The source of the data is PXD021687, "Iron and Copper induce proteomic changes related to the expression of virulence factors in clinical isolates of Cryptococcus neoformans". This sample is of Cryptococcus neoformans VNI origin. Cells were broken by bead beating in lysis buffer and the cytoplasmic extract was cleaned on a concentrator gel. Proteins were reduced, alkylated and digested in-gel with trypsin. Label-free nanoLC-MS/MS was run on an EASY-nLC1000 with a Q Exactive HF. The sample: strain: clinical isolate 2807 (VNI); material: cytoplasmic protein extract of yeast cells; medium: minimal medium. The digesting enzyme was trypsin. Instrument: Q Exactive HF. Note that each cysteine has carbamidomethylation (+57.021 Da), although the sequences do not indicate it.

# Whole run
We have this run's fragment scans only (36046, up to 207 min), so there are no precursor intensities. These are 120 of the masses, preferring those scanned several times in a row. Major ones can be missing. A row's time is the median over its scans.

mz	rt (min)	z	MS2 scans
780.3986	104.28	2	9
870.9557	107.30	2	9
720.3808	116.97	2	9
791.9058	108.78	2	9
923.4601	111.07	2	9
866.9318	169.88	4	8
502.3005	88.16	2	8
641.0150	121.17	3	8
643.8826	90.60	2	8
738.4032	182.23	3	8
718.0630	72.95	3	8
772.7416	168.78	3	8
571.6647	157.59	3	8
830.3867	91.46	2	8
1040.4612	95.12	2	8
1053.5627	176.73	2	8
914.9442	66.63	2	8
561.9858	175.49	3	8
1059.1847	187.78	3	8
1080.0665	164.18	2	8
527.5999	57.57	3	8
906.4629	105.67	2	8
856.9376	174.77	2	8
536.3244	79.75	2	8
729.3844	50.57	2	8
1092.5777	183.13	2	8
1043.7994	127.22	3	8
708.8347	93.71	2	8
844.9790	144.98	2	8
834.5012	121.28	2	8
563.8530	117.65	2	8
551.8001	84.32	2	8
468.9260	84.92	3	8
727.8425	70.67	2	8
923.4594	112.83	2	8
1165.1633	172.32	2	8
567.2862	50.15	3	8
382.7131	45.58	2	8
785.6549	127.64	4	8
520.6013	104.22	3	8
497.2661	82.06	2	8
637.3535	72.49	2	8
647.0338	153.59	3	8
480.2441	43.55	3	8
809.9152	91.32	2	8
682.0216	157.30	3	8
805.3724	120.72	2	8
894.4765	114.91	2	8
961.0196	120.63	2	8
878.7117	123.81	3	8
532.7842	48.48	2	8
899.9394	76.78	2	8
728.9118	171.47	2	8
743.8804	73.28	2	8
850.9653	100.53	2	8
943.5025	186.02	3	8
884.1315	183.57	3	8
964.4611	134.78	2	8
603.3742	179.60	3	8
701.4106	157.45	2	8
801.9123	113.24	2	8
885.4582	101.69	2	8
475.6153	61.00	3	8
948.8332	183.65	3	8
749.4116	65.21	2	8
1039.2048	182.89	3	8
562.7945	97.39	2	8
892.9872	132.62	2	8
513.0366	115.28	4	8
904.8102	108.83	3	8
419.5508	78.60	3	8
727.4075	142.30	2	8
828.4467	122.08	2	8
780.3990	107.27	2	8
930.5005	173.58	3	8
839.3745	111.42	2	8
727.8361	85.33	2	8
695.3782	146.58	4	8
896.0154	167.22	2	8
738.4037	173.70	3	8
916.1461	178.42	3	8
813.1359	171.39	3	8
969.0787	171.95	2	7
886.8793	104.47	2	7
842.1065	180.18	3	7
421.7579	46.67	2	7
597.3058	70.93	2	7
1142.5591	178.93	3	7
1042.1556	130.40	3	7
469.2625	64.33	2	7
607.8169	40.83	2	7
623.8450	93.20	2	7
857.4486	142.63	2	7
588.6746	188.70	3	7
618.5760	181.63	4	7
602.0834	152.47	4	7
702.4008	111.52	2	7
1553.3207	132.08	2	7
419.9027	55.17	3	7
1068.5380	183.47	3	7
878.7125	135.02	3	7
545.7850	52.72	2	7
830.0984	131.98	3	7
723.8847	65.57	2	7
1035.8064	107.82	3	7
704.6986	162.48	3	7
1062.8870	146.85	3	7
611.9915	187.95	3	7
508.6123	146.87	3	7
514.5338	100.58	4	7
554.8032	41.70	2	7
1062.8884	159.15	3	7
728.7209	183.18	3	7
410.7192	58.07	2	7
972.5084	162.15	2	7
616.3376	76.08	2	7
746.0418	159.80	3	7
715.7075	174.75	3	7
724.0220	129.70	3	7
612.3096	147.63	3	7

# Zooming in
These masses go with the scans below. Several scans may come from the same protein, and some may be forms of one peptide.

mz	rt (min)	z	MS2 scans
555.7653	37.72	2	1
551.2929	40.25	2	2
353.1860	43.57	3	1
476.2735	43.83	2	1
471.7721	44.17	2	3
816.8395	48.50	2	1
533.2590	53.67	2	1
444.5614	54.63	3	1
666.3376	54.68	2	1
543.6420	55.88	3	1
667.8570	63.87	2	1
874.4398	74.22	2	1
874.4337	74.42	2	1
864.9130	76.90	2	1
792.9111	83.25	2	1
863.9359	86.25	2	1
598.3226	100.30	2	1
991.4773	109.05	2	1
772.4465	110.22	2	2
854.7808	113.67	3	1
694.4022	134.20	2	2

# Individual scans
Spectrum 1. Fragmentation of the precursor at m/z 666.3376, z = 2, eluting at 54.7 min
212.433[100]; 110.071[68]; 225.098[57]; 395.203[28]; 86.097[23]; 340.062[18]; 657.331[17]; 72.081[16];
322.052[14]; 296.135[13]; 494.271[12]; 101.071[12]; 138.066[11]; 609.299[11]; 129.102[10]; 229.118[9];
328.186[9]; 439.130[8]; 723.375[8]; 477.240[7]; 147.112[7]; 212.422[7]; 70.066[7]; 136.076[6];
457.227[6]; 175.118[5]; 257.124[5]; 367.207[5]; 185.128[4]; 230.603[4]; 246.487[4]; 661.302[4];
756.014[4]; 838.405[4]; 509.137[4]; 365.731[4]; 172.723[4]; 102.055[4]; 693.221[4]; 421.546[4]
Leading candidate: HSAVVDFVSAGSR, probability 0.99
What each peak is: 175.118 [y1], 477.240 [y5], 723.375 [y7], 838.405 [y8], 225.098 [b2], 296.135 [b3], 395.203 [b4], 494.271 [b5], 609.299 [b6], 367.207 [a4], 657.331 [precursor-H2O^2+], 72.081 [imm V], 110.071 [imm H]

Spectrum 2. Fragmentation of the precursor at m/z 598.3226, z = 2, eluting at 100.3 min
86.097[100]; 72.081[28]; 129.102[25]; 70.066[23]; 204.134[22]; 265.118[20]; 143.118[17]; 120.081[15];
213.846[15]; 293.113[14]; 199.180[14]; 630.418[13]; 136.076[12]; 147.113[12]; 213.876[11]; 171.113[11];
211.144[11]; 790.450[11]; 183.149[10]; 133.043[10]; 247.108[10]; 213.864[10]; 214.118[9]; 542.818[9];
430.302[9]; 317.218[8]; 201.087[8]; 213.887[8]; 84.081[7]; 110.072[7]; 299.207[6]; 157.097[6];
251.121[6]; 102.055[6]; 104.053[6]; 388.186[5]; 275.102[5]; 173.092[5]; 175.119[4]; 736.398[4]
Leading candidate: EYLCSLLLGK, probability 0.99
What each peak is: 147.113 [y1], 204.134 [y2], 317.218 [y3], 430.302 [y4], 630.418 [y6], 790.450 [y7], 293.113 [b2], 129.102 [y1-H2O], 299.207 [y3-H2O], 275.102 [b2-H2O], 388.186 [b3-H2O], 102.055 [a1], 265.118 [a2], 143.118 [internal LG-CO], 171.113 [internal LG], 84.081 [imm K-NH3], 86.097 [imm L/I], 133.043 [imm C(cam)], 136.076 [imm Y]

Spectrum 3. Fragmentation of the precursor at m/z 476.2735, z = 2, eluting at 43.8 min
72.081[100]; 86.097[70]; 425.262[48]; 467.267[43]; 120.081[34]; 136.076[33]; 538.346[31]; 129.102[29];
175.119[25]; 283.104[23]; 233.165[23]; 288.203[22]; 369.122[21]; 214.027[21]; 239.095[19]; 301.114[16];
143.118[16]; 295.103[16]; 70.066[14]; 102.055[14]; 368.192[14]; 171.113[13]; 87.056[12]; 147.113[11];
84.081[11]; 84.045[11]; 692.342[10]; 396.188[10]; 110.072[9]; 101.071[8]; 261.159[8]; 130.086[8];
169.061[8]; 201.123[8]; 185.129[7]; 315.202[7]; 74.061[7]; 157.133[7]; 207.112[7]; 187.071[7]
Leading candidate: EGNLLHLR, probability 0.99
What each peak is: 175.119 [y1], 288.203 [y2], 425.262 [y3], 538.346 [y4], 187.071 [b2], 301.114 [b3], 169.061 [b2-H2O], 283.104 [b3-H2O], 396.188 [b4-H2O], 102.055 [a1], 467.267 [precursor-H2O^2+], 84.045 [imm E-H2O], 86.097 [imm L/I], 87.056 [imm N], 110.072 [imm H]

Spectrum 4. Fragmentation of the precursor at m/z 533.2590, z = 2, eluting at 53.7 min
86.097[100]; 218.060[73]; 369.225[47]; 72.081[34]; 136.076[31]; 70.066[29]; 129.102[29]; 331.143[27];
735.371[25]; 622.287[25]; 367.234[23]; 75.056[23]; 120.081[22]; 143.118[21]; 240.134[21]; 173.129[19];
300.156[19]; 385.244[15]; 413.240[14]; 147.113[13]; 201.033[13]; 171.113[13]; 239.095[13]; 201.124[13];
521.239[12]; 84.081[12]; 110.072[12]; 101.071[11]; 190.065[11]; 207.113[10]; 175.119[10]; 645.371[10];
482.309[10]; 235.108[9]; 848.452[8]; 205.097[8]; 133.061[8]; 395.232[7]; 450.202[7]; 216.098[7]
Leading candidate: GCILTAGMDK, probability 0.99
What each peak is: 147.113 [y1], 450.202 [y4], 521.239 [y5], 622.287 [y6], 735.371 [y7], 848.452 [y8], 218.060 [b2], 331.143 [b3], 129.102 [y1-H2O], 190.065 [a2], 84.081 [imm K-NH3], 86.097 [imm L/I]

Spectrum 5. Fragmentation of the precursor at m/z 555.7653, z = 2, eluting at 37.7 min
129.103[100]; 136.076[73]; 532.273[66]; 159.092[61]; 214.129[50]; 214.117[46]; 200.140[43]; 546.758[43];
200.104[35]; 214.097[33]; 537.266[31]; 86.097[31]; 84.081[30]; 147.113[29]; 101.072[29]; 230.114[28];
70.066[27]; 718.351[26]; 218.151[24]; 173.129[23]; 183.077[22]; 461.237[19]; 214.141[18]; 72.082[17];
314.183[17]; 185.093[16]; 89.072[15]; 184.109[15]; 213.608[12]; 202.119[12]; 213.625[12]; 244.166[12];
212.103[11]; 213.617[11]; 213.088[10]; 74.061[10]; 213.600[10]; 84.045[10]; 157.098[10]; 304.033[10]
Leading candidate: QTYWANEAK, probability 0.99
What each peak is: 147.113 [y1], 218.151 [y2], 461.237 [y4], 532.273 [y5], 718.351 [y6], 230.114 [b2], 129.103 [y1-H2O], 200.140 [y2-H2O], 212.103 [b2-H2O], 213.088 [b2-NH3], 101.072 [a1], 202.119 [a2], 546.758 [precursor-H2O^2+], 74.061 [imm T], 84.045 [imm E-H2O], 84.081 [imm K-NH3], 136.076 [imm Y], 159.092 [imm W]

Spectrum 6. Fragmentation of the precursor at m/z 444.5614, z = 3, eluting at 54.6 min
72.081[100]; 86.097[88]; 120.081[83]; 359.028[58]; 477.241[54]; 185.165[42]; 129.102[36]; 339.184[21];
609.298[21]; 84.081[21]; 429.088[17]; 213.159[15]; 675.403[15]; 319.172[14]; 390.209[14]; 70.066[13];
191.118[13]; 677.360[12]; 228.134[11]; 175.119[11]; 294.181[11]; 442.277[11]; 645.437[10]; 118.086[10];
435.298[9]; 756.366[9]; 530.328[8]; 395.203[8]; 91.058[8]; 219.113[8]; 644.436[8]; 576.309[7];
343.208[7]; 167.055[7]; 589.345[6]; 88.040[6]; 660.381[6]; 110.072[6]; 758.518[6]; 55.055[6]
Same neutral mass as scan 1, in a different charge state and at about the same time. The peaks in common include that scan's b4, b6, y1 and y5.
Leading candidate: HSAVVDFVSAGSR, probability 0.99
What each peak is: 175.119 [y1], 319.172 [y3], 390.209 [y4], 477.241 [y5], 576.309 [y6], 395.203 [b4], 609.298 [b6], 756.366 [b7], 72.081 [imm V], 88.040 [imm D], 110.072 [imm H], 120.081 [imm F]

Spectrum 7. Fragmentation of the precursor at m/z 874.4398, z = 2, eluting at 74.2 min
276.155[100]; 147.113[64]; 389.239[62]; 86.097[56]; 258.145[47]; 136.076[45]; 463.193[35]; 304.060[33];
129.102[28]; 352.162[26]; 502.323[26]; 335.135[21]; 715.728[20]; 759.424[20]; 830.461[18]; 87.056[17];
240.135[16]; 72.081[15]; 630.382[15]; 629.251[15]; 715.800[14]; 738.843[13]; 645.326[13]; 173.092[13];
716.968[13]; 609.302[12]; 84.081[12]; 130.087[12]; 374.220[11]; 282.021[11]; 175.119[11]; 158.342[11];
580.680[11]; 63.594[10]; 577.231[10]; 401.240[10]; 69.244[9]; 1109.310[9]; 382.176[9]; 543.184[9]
Leading candidate: YGNQNNNIAEQLIEK, probability 0.90
What each peak is: 147.113 [y1], 276.155 [y2], 389.239 [y3], 502.323 [y4], 630.382 [y5], 759.424 [y6], 830.461 [y7], 335.135 [b3], 463.193 [b4], 577.231 [b5], 129.102 [y1-H2O], 130.087 [y1-NH3], 258.145 [y2-H2O], 84.081 [imm K-NH3], 86.097 [imm L/I], 87.056 [imm N], 136.076 [imm Y]

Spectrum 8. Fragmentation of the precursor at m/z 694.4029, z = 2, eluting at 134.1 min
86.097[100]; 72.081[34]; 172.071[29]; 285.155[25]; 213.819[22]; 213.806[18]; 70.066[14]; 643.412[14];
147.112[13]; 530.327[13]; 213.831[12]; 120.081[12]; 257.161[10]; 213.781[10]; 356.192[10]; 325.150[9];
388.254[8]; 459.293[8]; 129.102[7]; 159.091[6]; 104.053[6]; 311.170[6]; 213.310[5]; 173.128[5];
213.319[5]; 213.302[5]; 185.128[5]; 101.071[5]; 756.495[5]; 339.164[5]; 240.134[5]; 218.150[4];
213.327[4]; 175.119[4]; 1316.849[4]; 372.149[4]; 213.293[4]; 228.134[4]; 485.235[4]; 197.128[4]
Leading candidate: GNIAEFLLAAGLAK, probability 0.99
What each peak is: 147.112 [y1], 218.150 [y2], 388.254 [y4], 459.293 [y5], 530.327 [y6], 643.412 [y7], 756.495 [y8], 172.071 [b2], 285.155 [b3], 356.192 [b4], 485.235 [b5], 129.102 [y1-H2O], 339.164 [b4-NH3], 257.161 [a3], 185.128 [internal IA], 228.134 [internal NI], 86.097 [imm L/I], 120.081 [imm F]

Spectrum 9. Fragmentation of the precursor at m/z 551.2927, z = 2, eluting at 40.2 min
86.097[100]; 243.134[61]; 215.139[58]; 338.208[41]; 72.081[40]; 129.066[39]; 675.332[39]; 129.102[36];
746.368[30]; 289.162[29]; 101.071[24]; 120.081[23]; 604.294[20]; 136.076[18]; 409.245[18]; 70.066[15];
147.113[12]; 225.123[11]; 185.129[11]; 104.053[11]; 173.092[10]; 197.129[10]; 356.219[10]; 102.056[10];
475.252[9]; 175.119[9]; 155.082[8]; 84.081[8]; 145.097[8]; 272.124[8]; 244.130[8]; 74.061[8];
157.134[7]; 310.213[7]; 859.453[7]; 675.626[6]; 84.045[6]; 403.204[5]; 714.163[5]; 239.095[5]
Leading candidate: ELLAAEEQAK, probability 0.99
What each peak is: 147.113 [y1], 475.252 [y4], 604.294 [y5], 675.332 [y6], 746.368 [y7], 859.453 [y8], 243.134 [b2], 356.219 [b3], 129.102 [y1-H2O], 225.123 [b2-H2O], 338.208 [b3-H2O], 409.245 [b4-H2O], 102.056 [a1], 215.139 [a2], 157.134 [internal LA-CO], 185.129 [internal LA], 272.124 [internal AAE], 84.045 [imm E-H2O], 84.081 [imm K-NH3], 86.097 [imm L/I], 101.071 [imm Q]

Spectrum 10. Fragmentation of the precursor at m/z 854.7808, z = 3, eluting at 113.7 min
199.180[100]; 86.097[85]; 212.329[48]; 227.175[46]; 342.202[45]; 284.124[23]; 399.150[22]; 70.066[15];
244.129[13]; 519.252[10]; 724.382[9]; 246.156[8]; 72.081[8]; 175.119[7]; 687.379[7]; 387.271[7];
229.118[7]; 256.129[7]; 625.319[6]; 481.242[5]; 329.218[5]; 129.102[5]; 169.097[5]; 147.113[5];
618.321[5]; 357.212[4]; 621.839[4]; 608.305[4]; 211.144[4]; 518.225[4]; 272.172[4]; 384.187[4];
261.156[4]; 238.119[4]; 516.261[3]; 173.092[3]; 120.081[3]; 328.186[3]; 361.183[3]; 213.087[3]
Leading candidate: LIDPADPNIKEDPLACLNADLVR, probability 0.90
What each peak is: 175.119 [y1], 387.271 [y3], 687.379 [y6], 227.175 [b2], 342.202 [b3], 625.319 [b6], 199.180 [a2], 169.097 [internal PA], 211.144 [internal PL], 213.087 [internal DP], 229.118 [internal ID], 284.124 [internal DPA], 328.186 [internal DLV], 399.150 [internal DPAD], 608.305 [internal PADPNI], 70.066 [imm P], 72.081 [imm V], 86.097 [imm L/I]
Likely interfering peptide: FDPSAQFLSVVGTDAR/2 at m/z 855.43, with 246.156 [y2], 361.183 [y3], 518.225 [b5], 519.252 [y5], 618.321 [y6]

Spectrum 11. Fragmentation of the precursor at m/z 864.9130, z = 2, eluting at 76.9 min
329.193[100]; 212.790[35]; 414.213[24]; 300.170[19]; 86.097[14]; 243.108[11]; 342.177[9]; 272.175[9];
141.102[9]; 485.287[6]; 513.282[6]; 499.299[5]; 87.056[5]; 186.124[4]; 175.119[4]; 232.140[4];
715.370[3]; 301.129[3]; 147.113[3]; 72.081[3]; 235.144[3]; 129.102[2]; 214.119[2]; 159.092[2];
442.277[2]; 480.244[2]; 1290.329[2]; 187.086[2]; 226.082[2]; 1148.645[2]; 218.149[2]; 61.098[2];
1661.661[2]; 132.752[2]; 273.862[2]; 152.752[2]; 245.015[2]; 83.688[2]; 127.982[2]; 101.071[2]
Leading candidate: IWNVQDEESEGIPGR, probability 0.99
What each peak is: 175.119 [y1], 232.140 [y2], 329.193 [y3], 442.277 [y4], 499.299 [y5], 715.370 [y7], 300.170 [b2], 414.213 [b3], 513.282 [b4], 272.175 [a2], 485.287 [a4], 186.124 [internal NV-CO], 214.119 [internal NV], 301.129 [internal WN], 342.177 [internal NVQ], 72.081 [imm V], 86.097 [imm L/I], 87.056 [imm N], 101.071 [imm Q], 159.092 [imm W]

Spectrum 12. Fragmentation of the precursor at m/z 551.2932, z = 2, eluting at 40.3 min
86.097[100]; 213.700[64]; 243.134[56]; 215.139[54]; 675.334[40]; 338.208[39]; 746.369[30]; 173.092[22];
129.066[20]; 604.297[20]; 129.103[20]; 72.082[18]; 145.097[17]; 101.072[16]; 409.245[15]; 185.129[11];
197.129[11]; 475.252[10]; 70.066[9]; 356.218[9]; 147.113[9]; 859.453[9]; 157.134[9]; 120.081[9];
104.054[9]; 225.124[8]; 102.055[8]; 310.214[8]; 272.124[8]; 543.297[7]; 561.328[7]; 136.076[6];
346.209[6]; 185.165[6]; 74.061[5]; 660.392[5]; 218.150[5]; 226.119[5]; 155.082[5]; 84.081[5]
Same precursor as scan 9 and at about the same time. The peaks in common include scan 9's b2, b3, y1, y4, y5, y6, y7 and y8.
Leading candidate: ELLAAEEQAK, probability 0.99
What each peak is: 147.113 [y1], 218.150 [y2], 346.209 [y3], 475.252 [y4], 604.297 [y5], 675.334 [y6], 746.369 [y7], 859.453 [y8], 243.134 [b2], 356.218 [b3], 129.103 [y1-H2O], 225.124 [b2-H2O], 338.208 [b3-H2O], 409.245 [b4-H2O], 102.055 [a1], 215.139 [a2], 157.134 [internal LA-CO], 185.129 [internal LA], 272.124 [internal AAE], 84.081 [imm K-NH3], 86.097 [imm L/I], 101.072 [imm Q]

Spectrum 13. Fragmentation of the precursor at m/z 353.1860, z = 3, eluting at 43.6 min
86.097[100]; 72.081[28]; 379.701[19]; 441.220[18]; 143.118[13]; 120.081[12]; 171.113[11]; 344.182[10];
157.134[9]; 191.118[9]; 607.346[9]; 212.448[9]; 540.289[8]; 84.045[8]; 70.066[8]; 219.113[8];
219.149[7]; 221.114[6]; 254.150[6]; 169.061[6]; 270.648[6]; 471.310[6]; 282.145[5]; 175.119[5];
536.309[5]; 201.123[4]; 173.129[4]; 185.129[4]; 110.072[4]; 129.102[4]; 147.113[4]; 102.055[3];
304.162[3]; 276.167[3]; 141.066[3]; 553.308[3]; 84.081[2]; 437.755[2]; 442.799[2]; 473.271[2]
Leading candidate: EGLAFVHER, probability 0.99
What each peak is: 175.119 [y1], 304.162 [y2], 441.220 [y3], 221.114 [y3^2+], 540.289 [y4], 270.648 [y4^2+], 344.182 [y5^2+], 379.701 [y6^2+], 169.061 [b2-H2O], 282.145 [b3-H2O], 102.055 [a1], 143.118 [internal GL-CO], 157.134 [internal LA-CO], 171.113 [internal GL], 185.129 [internal LA], 191.118 [internal AF-CO], 219.113 [internal AF], 72.081 [imm V], 84.045 [imm E-H2O], 86.097 [imm L/I], 110.072 [imm H], 120.081 [imm F]

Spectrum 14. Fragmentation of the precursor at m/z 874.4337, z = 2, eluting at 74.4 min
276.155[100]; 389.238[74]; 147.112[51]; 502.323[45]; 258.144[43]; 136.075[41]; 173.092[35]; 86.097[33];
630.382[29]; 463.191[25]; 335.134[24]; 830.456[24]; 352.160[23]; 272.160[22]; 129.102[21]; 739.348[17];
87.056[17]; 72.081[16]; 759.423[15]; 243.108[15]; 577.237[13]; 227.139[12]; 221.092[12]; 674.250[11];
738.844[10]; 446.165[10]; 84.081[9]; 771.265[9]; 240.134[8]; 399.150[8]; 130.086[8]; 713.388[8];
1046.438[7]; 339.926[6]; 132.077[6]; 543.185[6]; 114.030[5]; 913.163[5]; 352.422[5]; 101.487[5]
Same precursor as scan 7 and at about the same time. Recurring here: scan 7's b5, y1, y2, y3, y4, y5, y6 and y7.
Leading candidate: YGNQNNNIAEQLIEK, probability 0.99
What each peak is: 147.112 [y1], 276.155 [y2], 389.238 [y3], 502.323 [y4], 630.382 [y5], 759.423 [y6], 830.456 [y7], 221.092 [b2], 335.134 [b3], 463.191 [b4], 577.237 [b5], 129.102 [y1-H2O], 130.086 [y1-NH3], 258.144 [y2-H2O], 446.165 [b4-NH3], 674.250 [b6-NH3], 243.108 [internal NQ], 84.081 [imm K-NH3], 86.097 [imm L/I], 87.056 [imm N], 136.075 [imm Y]

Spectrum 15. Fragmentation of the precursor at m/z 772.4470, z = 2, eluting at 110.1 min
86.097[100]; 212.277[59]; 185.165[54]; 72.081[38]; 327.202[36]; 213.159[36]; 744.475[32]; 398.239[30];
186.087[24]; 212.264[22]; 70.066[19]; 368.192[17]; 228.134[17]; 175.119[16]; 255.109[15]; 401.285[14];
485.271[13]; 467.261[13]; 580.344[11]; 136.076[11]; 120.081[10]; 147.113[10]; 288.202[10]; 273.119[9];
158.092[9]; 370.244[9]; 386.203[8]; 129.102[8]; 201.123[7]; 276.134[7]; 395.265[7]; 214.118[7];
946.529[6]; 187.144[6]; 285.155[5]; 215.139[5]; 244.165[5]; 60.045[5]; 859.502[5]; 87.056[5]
Leading candidate: IVNASISDPFVIIR, probability 0.99
What each peak is: 175.119 [y1], 288.202 [y2], 401.285 [y3], 744.475 [y6], 859.502 [y7], 946.529 [y8], 213.159 [b2], 327.202 [b3], 398.239 [b4], 485.271 [b5], 158.092 [y1-NH3], 467.261 [b5-H2O], 580.344 [b6-H2O], 185.165 [a2], 370.244 [a4], 186.087 [internal NA], 201.123 [internal SI], 214.118 [internal VN], 255.109 [internal NAS-H2O], 273.119 [internal NAS], 285.155 [internal VNA], 386.203 [internal NASI], 60.045 [imm S], 70.066 [imm P], 72.081 [imm V], 86.097 [imm L/I], 87.056 [imm N], 120.081 [imm F]

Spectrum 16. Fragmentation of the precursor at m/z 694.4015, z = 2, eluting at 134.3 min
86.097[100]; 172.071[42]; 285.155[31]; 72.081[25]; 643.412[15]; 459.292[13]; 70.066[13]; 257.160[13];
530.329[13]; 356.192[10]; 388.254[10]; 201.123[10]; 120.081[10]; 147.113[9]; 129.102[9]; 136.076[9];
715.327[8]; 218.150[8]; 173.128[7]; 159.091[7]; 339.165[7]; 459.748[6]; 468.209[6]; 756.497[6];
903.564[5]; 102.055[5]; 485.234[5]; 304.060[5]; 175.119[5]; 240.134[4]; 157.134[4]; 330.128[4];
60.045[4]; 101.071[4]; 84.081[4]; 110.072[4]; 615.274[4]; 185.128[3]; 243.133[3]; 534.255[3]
Same precursor as scan 8 and at about the same time. The peaks in common include that scan's b5, y1, y2, y4, y5, y6, y7 and y8.
Leading candidate: GNIAEFLLAAGLAK, probability 0.99
What each peak is: 147.113 [y1], 218.150 [y2], 388.254 [y4], 459.292 [y5], 530.329 [y6], 643.412 [y7], 756.497 [y8], 903.564 [y9], 172.071 [b2], 285.155 [b3], 356.192 [b4], 485.234 [b5], 129.102 [y1-H2O], 201.123 [y2-NH3], 339.165 [b4-NH3], 468.209 [b5-NH3], 615.274 [b6-NH3], 257.160 [a3], 157.134 [internal IA-CO], 185.128 [internal IA], 84.081 [imm K-NH3], 86.097 [imm L/I], 102.055 [imm E], 120.081 [imm F]

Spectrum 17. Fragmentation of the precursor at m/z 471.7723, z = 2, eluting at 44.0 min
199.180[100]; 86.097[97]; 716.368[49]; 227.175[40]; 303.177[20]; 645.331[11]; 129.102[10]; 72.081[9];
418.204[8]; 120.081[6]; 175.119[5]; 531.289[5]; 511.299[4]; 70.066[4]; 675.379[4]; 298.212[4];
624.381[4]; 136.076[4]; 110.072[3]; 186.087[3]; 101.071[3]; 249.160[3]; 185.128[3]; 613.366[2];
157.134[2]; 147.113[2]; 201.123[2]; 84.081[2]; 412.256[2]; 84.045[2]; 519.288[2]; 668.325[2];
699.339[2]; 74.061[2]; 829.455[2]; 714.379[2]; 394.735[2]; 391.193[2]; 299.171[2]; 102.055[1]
Leading candidate: LIANIDQR, probability 0.99
What each peak is: 175.119 [y1], 303.177 [y2], 418.204 [y3], 531.289 [y4], 645.331 [y5], 716.368 [y6], 829.455 [y7], 227.175 [b2], 298.212 [b3], 412.256 [b4], 699.339 [y6-NH3], 199.180 [a2], 157.134 [internal IA-CO], 185.128 [internal IA], 186.087 [internal AN], 299.171 [internal IAN], 84.045 [imm Q-NH3], 86.097 [imm L/I], 101.071 [imm Q]

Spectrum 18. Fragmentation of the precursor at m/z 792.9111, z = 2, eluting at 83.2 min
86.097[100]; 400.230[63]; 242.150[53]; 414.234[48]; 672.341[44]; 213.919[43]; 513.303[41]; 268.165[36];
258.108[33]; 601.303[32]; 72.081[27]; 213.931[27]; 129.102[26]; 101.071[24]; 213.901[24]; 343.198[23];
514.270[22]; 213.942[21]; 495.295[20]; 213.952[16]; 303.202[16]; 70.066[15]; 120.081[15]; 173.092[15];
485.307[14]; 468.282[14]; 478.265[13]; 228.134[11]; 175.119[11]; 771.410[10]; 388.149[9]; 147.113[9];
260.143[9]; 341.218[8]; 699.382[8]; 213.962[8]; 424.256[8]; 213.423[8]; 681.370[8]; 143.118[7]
Leading candidate: ATLQVWDVASNPGAR, probability 0.99
What each peak is: 175.119 [y1], 400.230 [y4], 514.270 [y5], 601.303 [y6], 672.341 [y7], 771.410 [y8], 173.092 [b2], 414.234 [b4], 513.303 [b5], 699.382 [b6], 268.165 [b3-H2O], 495.295 [b5-H2O], 681.370 [b6-H2O], 485.307 [a5], 228.134 [internal QV], 242.150 [internal LQ], 341.218 [internal LQV], 343.198 [internal TLQ], 70.066 [imm P], 72.081 [imm V], 86.097 [imm L/I], 101.071 [imm Q]

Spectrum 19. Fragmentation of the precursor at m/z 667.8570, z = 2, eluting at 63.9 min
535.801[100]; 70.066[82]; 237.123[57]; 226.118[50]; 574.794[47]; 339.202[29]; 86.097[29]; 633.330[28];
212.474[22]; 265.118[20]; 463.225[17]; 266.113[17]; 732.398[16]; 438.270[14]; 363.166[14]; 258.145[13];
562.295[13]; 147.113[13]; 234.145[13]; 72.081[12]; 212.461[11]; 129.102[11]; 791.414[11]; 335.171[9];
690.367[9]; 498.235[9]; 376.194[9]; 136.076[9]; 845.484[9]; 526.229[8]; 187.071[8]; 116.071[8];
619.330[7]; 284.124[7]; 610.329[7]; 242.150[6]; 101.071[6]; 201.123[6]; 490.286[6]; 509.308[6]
Leading candidate: TYPQLVAVSGGSR, probability 0.99
What each peak is: 376.194 [y4], 463.225 [y5], 562.295 [y6], 633.330 [y7], 732.398 [y8], 845.484 [y9], 535.801 [y11^2+], 265.118 [b2], 237.123 [a2], 226.118 [internal PQ], 242.150 [internal QL], 258.145 [internal AVS], 339.202 [internal PQL], 438.270 [internal PQLV], 509.308 [internal PQLVA], 70.066 [imm P], 72.081 [imm V], 86.097 [imm L/I], 101.071 [imm Q], 136.076 [imm Y]

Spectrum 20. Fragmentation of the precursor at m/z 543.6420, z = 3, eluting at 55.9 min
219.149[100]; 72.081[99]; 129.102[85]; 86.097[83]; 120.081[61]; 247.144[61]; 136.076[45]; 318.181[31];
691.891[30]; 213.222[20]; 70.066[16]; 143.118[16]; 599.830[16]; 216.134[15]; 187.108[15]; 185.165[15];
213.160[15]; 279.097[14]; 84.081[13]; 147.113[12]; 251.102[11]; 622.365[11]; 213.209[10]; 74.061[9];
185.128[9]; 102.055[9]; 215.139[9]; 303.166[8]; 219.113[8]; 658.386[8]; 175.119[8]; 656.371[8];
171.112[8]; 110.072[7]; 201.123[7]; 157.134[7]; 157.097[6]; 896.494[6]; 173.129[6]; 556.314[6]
Leading candidate: VFALSSKPTPQQIGR, probability 0.90
What each peak is: 175.119 [y1], 896.494 [y8], 556.314 [y10^2+], 599.830 [y11^2+], 656.371 [y12^2+], 691.891 [y13^2+], 247.144 [b2], 318.181 [b3], 219.149 [a2], 143.118 [internal IG-CO], 157.134 [internal AL-CO], 171.112 [internal IG], 173.129 [internal LS-CO], 185.128 [internal AL], 201.123 [internal LS], 216.134 [internal SK], 219.113 [internal FA], 303.166 [internal SSK], 70.066 [imm P], 72.081 [imm V], 74.061 [imm T], 84.081 [imm K-NH3], 86.097 [imm L/I], 120.081 [imm F]

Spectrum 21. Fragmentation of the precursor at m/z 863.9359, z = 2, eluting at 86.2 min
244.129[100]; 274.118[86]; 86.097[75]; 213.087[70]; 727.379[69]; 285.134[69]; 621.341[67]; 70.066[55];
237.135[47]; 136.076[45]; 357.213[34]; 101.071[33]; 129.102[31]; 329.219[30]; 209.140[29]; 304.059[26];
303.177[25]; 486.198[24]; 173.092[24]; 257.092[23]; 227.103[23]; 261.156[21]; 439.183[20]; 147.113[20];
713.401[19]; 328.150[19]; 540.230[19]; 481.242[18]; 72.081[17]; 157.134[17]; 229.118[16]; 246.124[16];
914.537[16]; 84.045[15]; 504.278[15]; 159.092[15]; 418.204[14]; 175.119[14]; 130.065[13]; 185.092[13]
Leading candidate: WSPDPETPLTVAAAGSK, probability 0.90
What each peak is: 147.113 [y1], 504.278 [y6], 914.537 [y10], 621.341 [y13^2+], 727.379 [y15^2+], 274.118 [b2], 486.198 [b4], 129.102 [y1-H2O], 246.124 [a2], 328.150 [internal PET], 439.183 [internal PDPE], 540.230 [internal PDPET], 70.066 [imm P], 72.081 [imm V], 84.045 [imm E-H2O], 86.097 [imm L/I], 159.092 [imm W]

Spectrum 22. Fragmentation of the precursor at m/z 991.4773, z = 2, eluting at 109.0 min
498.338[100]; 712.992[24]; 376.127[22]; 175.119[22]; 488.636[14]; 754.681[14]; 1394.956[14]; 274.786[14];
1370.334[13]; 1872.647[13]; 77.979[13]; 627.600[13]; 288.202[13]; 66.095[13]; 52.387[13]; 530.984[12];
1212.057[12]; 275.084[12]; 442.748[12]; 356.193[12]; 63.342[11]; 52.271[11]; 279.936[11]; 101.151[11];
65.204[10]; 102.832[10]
Leading candidate: CSQMNTGDLQSYVPLLR, probability 0.90
What each peak is: 175.119 [y1], 288.202 [y2], 498.338 [y4], 376.127 [b3]

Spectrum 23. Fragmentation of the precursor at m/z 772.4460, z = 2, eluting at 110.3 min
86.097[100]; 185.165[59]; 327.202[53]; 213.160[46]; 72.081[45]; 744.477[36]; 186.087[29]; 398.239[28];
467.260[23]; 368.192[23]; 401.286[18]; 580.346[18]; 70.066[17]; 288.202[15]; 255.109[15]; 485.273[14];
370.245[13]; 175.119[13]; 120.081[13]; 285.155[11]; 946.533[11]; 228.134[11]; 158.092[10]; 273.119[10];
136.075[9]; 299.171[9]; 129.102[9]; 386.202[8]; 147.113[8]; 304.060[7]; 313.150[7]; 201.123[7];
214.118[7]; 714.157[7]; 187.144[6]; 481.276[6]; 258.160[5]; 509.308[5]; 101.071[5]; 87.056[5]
Same precursor as scan 15 and at about the same time. The peaks in common include scan 15's b3, b4, b5, y1, y2, y3, y6 and y8.
Leading candidate: IVNASISDPFVIIR, probability 0.99
What each peak is: 175.119 [y1], 288.202 [y2], 401.286 [y3], 744.477 [y6], 946.533 [y8], 213.160 [b2], 327.202 [b3], 398.239 [b4], 485.273 [b5], 158.092 [y1-NH3], 467.260 [b5-H2O], 580.346 [b6-H2O], 185.165 [a2], 370.245 [a4], 186.087 [internal NA], 201.123 [internal SI], 214.118 [internal VN], 255.109 [internal NAS-H2O], 273.119 [internal NAS], 285.155 [internal VNA], 386.202 [internal NASI], 70.066 [imm P], 72.081 [imm V], 86.097 [imm L/I], 87.056 [imm N], 120.081 [imm F]

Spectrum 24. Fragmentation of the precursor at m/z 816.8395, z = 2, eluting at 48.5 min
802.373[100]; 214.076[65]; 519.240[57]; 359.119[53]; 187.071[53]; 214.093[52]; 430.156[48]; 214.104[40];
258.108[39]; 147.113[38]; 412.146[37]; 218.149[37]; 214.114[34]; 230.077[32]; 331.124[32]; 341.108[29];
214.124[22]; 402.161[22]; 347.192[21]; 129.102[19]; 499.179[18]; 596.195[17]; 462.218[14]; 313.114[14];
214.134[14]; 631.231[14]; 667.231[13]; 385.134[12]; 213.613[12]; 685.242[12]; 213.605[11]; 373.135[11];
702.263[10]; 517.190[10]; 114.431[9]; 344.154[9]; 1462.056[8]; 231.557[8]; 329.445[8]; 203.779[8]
Leading candidate: GDGEASNAEPWGDEAK, probability 0.99
What each peak is: 147.113 [y1], 218.149 [y2], 347.192 [y3], 462.218 [y4], 519.240 [y5], 802.373 [y7], 230.077 [b3], 359.119 [b4], 430.156 [b5], 517.190 [b6], 631.231 [b7], 702.263 [b8], 129.102 [y1-H2O], 341.108 [b4-H2O], 412.146 [b5-H2O], 499.179 [b6-H2O], 685.242 [b8-NH3], 331.124 [a4], 402.161 [a5], 187.071 [internal GE], 258.108 [internal GEA], 344.154 [internal ASNA], 373.135 [internal DGEA]

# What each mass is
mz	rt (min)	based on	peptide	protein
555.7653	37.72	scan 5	QTYWANEAK	Staphylococcal nuclease domain-containing protein 1 (J9VFU9)
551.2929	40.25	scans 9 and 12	ELLAAEEQAK	Staphylococcal nuclease domain-containing protein 1 (J9VFU9)
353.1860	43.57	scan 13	EGLAFVHER	Staphylococcal nuclease domain-containing protein 1 (J9VFU9)
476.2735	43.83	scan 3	EGNLLHLR	Staphylococcal nuclease domain-containing protein 1 (J9VFU9)
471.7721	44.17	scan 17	LIANIDQR	Staphylococcal nuclease domain-containing protein 1 (J9VFU9)
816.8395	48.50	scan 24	GDGEASNAEPWGDEAK	Staphylococcal nuclease domain-containing protein 1 (J9VFU9)
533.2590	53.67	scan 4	GCILTAGMDK	Periodic tryptophan protein 1 (J9VY31)
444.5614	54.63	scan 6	HSAVVDFVSAGSR	Staphylococcal nuclease domain-containing protein 1 (J9VFU9)
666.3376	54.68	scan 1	HSAVVDFVSAGSR	Staphylococcal nuclease domain-containing protein 1 (J9VFU9)
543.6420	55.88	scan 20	VFALSSKPTPQQIGR	Protein CFT1 (J9VWW6)
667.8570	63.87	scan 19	TYPQLVAVSGGSR	Protein CFT1 (J9VWW6)
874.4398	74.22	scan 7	YGNQNNNIAEQLIEK	Staphylococcal nuclease domain-containing protein 1 (J9VFU9)
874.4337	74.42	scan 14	YGNQNNNIAEQLIEK	Staphylococcal nuclease domain-containing protein 1 (J9VFU9)
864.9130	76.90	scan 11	IWNVQDEESEGIPGR	Periodic tryptophan protein 1 (J9VY31)
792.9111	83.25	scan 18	ATLQVWDVASNPGAR	Periodic tryptophan protein 1 (J9VY31)
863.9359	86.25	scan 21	WSPDPETPLTVAAAGSK	Periodic tryptophan protein 1 (J9VY31)
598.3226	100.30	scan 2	EYLCSLLLGK	Staphylococcal nuclease domain-containing protein 1 (J9VFU9)
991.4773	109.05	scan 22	CSQMNTGDLQSYVPLLR	Protein CFT1 (J9VWW6)
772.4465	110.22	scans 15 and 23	IVNASISDPFVIIR	Protein CFT1 (J9VWW6)
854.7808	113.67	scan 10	LIDPADPNIKEDPLACLNADLVR	Staphylococcal nuclease domain-containing protein 1 (J9VFU9)
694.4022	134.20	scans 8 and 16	GNIAEFLLAAGLAK	Staphylococcal nuclease domain-containing protein 1 (J9VFU9)

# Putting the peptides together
- Scans 1, 2, 3, 5, 6, 7, 8, 9, 10, 12, 13, 14, 16, 17 and 24: 11 peptides of Staphylococcal nuclease domain-containing protein 1 (CNAG_03742, J9VFU9). These scans cover residues 61-70, 233-248, 314-327, 432-440, 476-490, 560-572, 655-663, 673-682 and 862-900 of its 946 residues.
- Scans 4, 11, 18 and 21: 4 peptides of Periodic tryptophan protein 1 (CNAG_04694, J9VY31). These scans cover residues 465-474, 478-492 and 514-545 of its 583 residues.
- Scans 15, 19, 20, 22 and 23: 4 peptides of Protein CFT1 (CNAG_05895, J9VWW6). These scans cover residues 175-191, 523-535, 598-612 and 659-672 of its 1431 residues.